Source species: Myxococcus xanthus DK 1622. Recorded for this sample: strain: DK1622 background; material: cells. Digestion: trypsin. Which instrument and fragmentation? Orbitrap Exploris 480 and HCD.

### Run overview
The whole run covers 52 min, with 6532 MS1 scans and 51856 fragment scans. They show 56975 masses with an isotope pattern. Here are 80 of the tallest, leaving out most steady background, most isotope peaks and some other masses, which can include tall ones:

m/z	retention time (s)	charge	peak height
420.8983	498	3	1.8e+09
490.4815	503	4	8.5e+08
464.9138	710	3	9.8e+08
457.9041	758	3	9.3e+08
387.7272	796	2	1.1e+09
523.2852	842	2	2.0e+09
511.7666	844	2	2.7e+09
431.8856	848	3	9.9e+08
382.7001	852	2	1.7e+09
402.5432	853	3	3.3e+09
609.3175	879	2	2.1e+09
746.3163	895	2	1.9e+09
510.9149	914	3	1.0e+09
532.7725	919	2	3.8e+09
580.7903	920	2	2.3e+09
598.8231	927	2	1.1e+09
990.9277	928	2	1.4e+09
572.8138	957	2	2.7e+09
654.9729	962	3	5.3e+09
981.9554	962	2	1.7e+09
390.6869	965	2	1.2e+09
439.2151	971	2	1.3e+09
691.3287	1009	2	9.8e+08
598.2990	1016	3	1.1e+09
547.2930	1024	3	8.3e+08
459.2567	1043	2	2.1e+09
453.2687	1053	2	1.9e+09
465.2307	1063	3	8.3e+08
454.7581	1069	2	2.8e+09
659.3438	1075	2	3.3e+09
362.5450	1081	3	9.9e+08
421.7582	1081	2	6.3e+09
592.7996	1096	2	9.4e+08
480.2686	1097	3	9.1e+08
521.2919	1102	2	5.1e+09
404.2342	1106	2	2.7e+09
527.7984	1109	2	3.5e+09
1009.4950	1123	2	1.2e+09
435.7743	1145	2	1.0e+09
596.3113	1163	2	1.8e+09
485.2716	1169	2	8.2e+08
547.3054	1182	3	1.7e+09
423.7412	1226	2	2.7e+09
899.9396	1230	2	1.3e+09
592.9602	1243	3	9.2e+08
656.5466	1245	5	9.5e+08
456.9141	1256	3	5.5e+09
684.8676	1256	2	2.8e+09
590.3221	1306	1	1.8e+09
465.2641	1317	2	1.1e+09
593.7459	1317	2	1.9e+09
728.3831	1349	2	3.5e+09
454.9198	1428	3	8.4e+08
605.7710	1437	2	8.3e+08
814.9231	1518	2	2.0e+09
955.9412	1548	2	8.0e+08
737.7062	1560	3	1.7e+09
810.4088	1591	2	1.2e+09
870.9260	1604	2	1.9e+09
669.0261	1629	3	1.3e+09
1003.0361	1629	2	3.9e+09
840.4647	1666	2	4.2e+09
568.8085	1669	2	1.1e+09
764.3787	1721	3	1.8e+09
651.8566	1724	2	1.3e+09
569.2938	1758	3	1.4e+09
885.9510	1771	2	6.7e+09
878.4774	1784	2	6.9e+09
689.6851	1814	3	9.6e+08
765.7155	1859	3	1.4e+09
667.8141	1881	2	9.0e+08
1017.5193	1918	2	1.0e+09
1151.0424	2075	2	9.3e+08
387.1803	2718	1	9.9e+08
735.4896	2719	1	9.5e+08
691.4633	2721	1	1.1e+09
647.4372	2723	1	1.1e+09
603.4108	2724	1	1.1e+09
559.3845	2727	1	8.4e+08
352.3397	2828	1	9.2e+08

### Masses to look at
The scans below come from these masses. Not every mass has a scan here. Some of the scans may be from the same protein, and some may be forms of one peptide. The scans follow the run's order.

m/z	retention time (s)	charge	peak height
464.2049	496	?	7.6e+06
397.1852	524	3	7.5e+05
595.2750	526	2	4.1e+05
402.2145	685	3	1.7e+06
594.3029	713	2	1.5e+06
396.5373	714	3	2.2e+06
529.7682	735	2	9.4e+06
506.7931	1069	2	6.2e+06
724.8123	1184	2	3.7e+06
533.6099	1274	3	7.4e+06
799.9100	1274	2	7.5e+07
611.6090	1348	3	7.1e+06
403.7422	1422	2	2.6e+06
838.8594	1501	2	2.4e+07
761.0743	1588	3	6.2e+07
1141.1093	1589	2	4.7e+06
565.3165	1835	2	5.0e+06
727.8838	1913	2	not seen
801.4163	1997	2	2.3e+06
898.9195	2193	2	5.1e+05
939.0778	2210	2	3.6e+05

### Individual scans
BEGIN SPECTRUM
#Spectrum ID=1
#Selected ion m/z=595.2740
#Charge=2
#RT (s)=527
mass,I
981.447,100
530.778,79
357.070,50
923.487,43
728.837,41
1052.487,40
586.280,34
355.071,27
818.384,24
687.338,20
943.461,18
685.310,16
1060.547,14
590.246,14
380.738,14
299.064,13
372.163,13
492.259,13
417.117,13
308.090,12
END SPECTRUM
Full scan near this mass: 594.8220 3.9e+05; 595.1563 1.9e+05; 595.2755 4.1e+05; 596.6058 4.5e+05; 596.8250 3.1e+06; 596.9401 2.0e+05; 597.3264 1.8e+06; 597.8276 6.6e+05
Peak assignments:
b3 372.163
parent-H2O++ 586.280
b5 590.246
y6 687.338
y7 818.384
y8 981.447
y9 1052.487
Likeliest peptide: HAYMSPEQAR
How sure: near certain, 99%

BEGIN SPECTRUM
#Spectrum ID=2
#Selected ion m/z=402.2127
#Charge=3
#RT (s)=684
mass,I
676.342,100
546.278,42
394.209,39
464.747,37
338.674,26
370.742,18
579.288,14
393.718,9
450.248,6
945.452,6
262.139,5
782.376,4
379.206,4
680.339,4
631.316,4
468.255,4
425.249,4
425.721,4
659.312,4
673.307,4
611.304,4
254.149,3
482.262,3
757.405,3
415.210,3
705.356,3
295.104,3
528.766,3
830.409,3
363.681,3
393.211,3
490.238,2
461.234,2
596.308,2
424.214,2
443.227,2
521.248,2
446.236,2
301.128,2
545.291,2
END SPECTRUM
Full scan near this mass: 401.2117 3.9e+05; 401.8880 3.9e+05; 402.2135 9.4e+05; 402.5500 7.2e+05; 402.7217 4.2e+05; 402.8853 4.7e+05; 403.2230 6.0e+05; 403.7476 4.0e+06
Peak assignments:
y2 262.139
y7++ 415.210
y4-H2O 443.227
y4 461.234
y8++ 464.747
int. VRPD 468.255
b9-NH3++ 521.248
y9++ 546.278
y6 673.307
Likeliest peptide: LYVRPDQADK
How sure: very likely, 90%

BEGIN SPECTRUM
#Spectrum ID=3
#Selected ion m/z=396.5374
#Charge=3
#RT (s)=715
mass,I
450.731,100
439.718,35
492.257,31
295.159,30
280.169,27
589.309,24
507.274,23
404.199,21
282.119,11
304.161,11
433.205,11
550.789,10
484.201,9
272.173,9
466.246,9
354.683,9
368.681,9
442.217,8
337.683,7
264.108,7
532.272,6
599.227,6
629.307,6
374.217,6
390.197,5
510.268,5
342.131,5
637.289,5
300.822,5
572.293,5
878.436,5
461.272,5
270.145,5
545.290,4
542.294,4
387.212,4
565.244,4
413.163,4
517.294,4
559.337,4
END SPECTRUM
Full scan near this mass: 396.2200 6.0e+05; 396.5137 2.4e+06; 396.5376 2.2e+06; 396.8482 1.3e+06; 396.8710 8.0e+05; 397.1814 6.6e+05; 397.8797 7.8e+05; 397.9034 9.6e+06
Peak assignments:
b3-H2O 270.145
y4++ 280.169
y7+++ 300.822
y2 304.161
y5++ 337.683
int. PED 342.131
y7-NH3++ 442.217
y7++ 450.731
y8++ 507.274
y9++ 550.789
y4 559.337
Likeliest peptide: SSLPEDVRER
How sure: near certain, 99%

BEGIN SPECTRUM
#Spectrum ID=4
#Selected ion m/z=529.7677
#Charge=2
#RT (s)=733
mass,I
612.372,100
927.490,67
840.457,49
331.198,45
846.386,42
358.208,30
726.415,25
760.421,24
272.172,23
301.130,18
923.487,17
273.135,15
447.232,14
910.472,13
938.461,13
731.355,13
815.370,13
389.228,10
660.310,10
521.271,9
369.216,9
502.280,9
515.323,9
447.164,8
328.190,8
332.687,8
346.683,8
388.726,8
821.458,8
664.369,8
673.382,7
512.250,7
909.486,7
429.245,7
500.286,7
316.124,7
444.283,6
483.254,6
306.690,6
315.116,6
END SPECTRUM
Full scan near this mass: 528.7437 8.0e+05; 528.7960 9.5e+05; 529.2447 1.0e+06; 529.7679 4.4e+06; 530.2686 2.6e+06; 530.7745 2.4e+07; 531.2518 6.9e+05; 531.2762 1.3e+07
Peak assignments:
b3 328.190
y4 358.208
y5 429.245
y6-NH3 483.254
y6 500.286
y7 660.310
y8 731.355
y9 846.386
Likeliest peptide: VLDAC(cam)AAPGGK
How sure: near certain, 99%

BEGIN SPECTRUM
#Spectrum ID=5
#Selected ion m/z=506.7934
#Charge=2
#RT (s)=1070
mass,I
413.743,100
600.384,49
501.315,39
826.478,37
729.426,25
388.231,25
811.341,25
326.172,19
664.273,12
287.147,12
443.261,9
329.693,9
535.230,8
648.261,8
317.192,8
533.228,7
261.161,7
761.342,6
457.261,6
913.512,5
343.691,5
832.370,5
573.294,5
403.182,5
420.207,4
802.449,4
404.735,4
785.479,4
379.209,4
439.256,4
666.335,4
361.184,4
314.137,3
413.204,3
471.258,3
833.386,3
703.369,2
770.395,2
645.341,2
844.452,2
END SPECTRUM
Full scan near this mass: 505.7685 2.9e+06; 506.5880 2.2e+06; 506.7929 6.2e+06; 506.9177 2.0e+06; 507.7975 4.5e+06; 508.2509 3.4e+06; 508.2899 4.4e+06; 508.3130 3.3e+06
Peak assignments:
int. SPE 314.137
y3 317.192
int. PEV 326.172
y4 388.231
y8-H2O++ 404.735
b4 413.204
y8++ 413.743
int. PEVI 439.256
y9++ 457.261
y5 501.315
y6 600.384
y7 729.426
y8 826.478
y9 913.512
Likeliest peptide: VSPEVIAAAR
How sure: near certain, 99%

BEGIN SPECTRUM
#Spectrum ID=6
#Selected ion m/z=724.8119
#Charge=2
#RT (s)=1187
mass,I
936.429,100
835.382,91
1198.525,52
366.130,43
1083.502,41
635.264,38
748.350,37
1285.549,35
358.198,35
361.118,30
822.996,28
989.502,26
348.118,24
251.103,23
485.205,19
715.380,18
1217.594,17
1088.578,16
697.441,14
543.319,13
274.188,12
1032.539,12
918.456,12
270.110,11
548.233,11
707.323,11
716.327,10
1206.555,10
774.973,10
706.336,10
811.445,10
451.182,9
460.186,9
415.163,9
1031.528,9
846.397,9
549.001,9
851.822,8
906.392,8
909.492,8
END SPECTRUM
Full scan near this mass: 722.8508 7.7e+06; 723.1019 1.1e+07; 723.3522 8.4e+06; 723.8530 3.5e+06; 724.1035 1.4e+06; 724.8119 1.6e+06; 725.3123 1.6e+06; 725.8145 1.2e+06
Peak assignments:
b2 251.103
b3-H2O 348.118
b3 366.130
int. SDFT 451.182
y4 548.233
y5 635.264
y6 748.350
y7 835.382
y8 936.429
y9 1083.502
y10 1198.525
y11 1285.549
Likeliest peptide: YSDFTSLSDEER
How sure: near certain, 99%

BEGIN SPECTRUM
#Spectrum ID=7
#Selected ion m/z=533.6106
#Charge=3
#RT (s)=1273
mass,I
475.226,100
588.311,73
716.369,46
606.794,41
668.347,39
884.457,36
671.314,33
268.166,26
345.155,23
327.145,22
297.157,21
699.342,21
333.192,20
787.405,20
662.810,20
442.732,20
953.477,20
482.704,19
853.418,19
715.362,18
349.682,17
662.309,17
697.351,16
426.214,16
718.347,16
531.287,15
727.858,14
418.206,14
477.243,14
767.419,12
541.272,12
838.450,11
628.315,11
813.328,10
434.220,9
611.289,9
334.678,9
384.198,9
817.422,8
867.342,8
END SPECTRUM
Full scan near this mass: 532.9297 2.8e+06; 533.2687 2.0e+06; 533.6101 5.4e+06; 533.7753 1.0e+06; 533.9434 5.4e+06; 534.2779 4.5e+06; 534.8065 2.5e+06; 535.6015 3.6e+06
Peak assignments:
b3-H2O 268.166
int. PAQ 297.157
y6-H2O++ 349.682
y3 418.206
y8-NH3++ 434.220
y8++ 442.732
y4 475.226
y9-H2O++ 477.243
y5 588.311
b7-H2O 697.351
y6-NH3 699.342
b7 715.362
y6 716.369
y7 787.405
y8 884.457
y9-H2O 953.477
Likeliest peptide: VSVLDNSPAQLGQDR
How sure: very likely, 90%
Looks chimeric with: AALEMQDAVHELNR (3+, m/z 532.93): y4 531.287, y5 668.347, y6 767.419, y7 838.450

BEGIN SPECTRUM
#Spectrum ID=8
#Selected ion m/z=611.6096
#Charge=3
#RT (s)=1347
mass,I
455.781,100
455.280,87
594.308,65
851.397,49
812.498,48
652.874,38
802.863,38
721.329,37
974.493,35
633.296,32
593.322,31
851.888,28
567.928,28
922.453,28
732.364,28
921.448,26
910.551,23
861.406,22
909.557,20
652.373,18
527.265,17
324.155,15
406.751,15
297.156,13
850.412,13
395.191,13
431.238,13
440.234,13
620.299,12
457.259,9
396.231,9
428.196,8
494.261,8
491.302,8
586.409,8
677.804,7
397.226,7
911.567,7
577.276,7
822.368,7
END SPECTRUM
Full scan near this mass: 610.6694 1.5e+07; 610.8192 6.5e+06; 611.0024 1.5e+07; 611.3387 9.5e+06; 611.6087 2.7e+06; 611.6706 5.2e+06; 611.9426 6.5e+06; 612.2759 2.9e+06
Peak assignments:
y14+++ 567.928
y10++ 620.299
y11++ 677.804
y12++ 721.329
y13++ 802.863
y14++ 851.397
Likeliest peptide: MPYSDFTSLSDEERR
How sure: very likely, 90%
Looks chimeric with: VPAQMPPEAPPELVAKR (3+, m/z 610.67): b5 527.265, y7 812.498, b8 850.412, b9 921.448

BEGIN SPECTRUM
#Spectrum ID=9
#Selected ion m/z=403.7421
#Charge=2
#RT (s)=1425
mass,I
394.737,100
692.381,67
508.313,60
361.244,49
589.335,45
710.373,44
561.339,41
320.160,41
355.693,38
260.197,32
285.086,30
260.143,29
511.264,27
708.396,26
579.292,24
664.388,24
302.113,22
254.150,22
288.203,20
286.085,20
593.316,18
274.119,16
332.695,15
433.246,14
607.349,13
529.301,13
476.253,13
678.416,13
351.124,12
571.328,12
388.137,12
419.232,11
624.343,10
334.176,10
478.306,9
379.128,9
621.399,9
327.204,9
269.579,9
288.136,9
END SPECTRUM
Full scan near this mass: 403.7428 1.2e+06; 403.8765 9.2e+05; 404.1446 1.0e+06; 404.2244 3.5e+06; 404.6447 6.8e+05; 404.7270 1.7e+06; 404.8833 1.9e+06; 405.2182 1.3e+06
Peak assignments:
y2 260.197
y3 361.244
parent-H2O++ 394.737
y4 508.313
y5 621.399
y6 678.416
Likeliest peptide: QGIFTLK
How sure: near certain, 98%

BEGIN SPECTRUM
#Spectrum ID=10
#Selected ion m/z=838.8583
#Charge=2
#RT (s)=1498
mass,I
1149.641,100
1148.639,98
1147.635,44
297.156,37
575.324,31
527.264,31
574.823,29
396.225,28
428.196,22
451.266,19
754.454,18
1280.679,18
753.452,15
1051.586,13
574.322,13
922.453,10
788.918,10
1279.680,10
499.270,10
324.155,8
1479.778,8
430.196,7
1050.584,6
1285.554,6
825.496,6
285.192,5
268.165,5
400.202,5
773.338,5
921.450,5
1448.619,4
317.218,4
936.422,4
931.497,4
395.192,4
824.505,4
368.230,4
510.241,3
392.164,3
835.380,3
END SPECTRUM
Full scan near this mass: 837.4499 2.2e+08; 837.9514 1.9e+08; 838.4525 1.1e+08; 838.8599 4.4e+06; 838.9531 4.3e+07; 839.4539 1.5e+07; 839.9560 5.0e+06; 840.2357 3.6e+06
Against scan 6, this peptide measures about 228.09 Da heavier. Recurring here: scan 6's y7, y8 and y11.
Peak assignments:
b3 392.164
y13++ 773.338
y7 835.380
y8 936.422
y11 1285.554
y12 1448.619
Likeliest peptide: MPYSDFTSLSDEER
How sure: very likely, 90%
Looks chimeric with: VPAQMPPEAPPELVAK (2+, m/z 837.45): b3 268.165, y3 317.218, b4 396.225, b5 527.264, y7 753.452, b9 921.450, y10 1050.584, y11 1147.635

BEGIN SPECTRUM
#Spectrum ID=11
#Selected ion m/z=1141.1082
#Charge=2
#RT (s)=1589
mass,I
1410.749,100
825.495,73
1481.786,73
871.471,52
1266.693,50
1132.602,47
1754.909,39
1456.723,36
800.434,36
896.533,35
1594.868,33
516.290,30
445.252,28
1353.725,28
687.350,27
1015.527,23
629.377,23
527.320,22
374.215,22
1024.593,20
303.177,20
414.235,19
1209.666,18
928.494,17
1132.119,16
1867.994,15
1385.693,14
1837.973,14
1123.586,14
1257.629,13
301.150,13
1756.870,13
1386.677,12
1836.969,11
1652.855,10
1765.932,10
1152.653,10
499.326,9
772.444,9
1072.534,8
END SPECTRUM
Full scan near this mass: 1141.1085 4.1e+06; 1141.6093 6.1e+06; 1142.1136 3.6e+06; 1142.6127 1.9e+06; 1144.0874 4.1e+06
Peak assignments:
b3 301.150
y3 303.177
y4 374.215
b4 414.235
y5 445.252
a5 499.326
y6 516.290
b5 527.320
y7 629.377
b6 687.350
a7 772.444
b7 800.434
y9 825.495
b8 871.471
y10 896.533
b9 928.494
b10 1015.527
y11 1024.593
parent-NH3++ 1132.602
y12 1152.653
y13 1209.666
b13 1257.629
y14 1266.693
y15 1353.725
b14 1385.693
y16 1410.749
b15 1456.723
y17 1481.786
y18 1594.868
b17 1652.855
y19 1754.909
b18 1765.932
b19 1836.969
b19 M+1 1837.973
y20 1867.994
Likeliest peptide: GKDILC(cam)LAGSGGQQAPVLAAAGAR
How sure: near certain, 99%

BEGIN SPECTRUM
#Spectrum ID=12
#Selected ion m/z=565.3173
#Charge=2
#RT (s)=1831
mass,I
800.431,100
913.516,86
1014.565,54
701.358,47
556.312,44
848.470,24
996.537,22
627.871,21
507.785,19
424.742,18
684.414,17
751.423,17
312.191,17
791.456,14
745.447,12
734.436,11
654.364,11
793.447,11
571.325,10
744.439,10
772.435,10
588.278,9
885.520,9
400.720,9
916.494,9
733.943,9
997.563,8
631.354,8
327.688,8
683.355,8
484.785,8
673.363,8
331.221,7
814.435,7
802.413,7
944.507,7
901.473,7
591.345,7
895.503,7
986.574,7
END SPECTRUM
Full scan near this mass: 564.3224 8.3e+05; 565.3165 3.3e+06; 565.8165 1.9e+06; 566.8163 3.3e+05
Peak assignments:
y3-H2O 312.191
b7++ 400.720
b9++ 507.785
parent-H2O++ 556.312
b5 588.278
a6 673.363
b6-H2O 683.355
b6 701.358
a7 772.435
b7 800.431
a8 885.520
b8-H2O 895.503
b8 913.516
y8 944.507
a9 986.574
b9 1014.565
Likeliest peptide: KGEWSIVLTP
How sure: near certain, 99%

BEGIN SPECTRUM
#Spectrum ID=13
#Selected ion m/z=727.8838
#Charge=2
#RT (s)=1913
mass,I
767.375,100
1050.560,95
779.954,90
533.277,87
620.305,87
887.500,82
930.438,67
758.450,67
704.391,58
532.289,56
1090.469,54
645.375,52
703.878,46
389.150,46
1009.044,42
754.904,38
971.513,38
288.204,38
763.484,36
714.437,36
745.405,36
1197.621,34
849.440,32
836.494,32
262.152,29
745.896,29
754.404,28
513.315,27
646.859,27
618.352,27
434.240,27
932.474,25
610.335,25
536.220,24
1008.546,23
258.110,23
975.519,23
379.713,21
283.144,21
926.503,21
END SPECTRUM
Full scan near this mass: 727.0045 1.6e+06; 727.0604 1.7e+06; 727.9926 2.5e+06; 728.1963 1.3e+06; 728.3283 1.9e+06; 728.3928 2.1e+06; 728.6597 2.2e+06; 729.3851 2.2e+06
Peak assignments:
y4 532.289
y5 645.375
y6 758.450
y7 887.500
y8 1050.560
y9 1197.621
Likeliest peptide: GTVFYELLTQQR
How sure: near certain, 99%

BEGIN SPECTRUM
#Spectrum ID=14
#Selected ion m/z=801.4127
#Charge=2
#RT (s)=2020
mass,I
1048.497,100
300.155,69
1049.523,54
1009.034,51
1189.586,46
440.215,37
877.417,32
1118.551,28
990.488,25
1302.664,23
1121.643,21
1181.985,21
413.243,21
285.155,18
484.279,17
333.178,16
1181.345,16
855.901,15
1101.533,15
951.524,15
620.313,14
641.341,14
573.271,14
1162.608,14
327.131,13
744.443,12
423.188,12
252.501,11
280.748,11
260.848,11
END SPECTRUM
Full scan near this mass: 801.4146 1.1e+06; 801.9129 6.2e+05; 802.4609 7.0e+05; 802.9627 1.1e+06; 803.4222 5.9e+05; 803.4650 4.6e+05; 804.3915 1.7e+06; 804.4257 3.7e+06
Peak assignments:
b3 300.155
y3 333.178
b4 413.243
b5 484.279
y6 620.313
y8 877.417
y9 990.488
y10-NH3 1101.533
y10 1118.551
y11 1189.586
y12 1302.664
Likeliest peptide: DALLAQLQEMGVDAK
How sure: near certain, 99%

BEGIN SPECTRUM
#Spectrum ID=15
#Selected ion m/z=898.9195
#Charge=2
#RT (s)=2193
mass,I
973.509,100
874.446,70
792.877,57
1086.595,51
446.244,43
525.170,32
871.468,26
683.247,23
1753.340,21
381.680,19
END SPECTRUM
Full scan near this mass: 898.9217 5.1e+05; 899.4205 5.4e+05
Peak assignments:
y4 446.244
b4 525.170
y8 874.446
y9 973.509
y10 1086.595
Likeliest peptide: YDMDWIVSNLNPAMK
How sure: very likely, 90%

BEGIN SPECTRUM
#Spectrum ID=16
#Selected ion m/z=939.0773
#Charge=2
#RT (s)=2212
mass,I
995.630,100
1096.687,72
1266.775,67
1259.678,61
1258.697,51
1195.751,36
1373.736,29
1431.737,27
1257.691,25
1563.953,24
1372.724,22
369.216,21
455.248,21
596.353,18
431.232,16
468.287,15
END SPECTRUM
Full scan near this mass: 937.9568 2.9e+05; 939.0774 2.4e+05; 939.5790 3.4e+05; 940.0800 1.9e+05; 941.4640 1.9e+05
Peak assignments:
int. PTVA 369.216
int. PTVAV 468.287
y9 995.630
y10 1096.687
y11 1195.751
y12 1266.775
y15 1563.953
Likeliest peptide: LTVPTVAVTPVVTPILTR
How sure: very likely, 90%

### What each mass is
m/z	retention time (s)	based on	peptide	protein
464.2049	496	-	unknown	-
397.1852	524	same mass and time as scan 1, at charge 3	HAYMSPEQAR	Serine/threonine protein kinase (Q1CZR2)
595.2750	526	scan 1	HAYMSPEQAR	Serine/threonine protein kinase (Q1CZR2)
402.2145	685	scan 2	LYVRPDQADK	HD domain protein (Q1CZT6)
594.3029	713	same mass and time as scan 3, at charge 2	SSLPEDVRER	HD domain protein (Q1CZT6)
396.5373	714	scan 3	SSLPEDVRER	HD domain protein (Q1CZT6)
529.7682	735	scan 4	VLDAC(cam)AAPGGK	rsmB
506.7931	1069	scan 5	VSPEVIAAAR	Methyltransferase type 11 domain-containing protein (Q1D481)
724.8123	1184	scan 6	YSDFTSLSDEER	Methyltransferase type 11 domain-containing protein (Q1D481)
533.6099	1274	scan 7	VSVLDNSPAQLGQDR	Methyltransferase type 11 domain-containing protein (Q1D481)
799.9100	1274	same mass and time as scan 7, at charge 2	VSVLDNSPAQLGQDR	Methyltransferase type 11 domain-containing protein (Q1D481)
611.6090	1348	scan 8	MPYSDFTSLSDEERR	Methyltransferase type 11 domain-containing protein (Q1D481)
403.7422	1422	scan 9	QGIFTLK	Methyltransferase type 11 domain-containing protein (Q1D481)
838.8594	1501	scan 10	MPYSDFTSLSDEER	Methyltransferase type 11 domain-containing protein (Q1D481)
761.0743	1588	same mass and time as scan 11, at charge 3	GKDILC(cam)LAGSGGQQAPVLAAAGAR	Methyltransferase type 11 domain-containing protein (Q1D481)
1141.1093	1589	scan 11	GKDILC(cam)LAGSGGQQAPVLAAAGAR	Methyltransferase type 11 domain-containing protein (Q1D481)
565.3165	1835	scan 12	KGEWSIVLTP	Methyltransferase type 11 domain-containing protein (Q1D481)
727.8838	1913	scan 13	GTVFYELLTQQR	Serine/threonine protein kinase (Q1CZR2)
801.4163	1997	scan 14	DALLAQLQEMGVDAK	rsmB
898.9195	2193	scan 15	YDMDWIVSNLNPAMK	HD domain protein (Q1CZT6)
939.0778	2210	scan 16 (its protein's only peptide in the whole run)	LTVPTVAVTPVVTPILTR	Transcriptional regulator, LysR family (Q1CVY8) (rests on one peptide)

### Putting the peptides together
- Scans 1 and 13: 2 peptides of Serine/threonine protein kinase (MXAN_5976, Q1CZR2). These scans cover residues 197-206 and 220-231 of its 401 residues.
- Scans 2, 3 and 15: 3 peptides of HD domain protein (MXAN_5950, Q1CZT6). These scans cover residues 71-80, 217-231 and 407-416 of its 431 residues.
- Scans 4 and 14: 2 peptides of 16S rRNA (cytosine(967)-C(5))-methyltransferase (rsmB, Q1DCG5). These scans cover residues 190-204 and 254-264 of its 438 residues.
- Scans 5, 6, 7, 8, 9, 10, 11 and 12: 8 peptides of Methyltransferase type 11 domain-containing protein (MXAN_4369, Q1D481). These scans cover residues 29-48, 62-100, 179-185 and 188-202 of its 263 residues.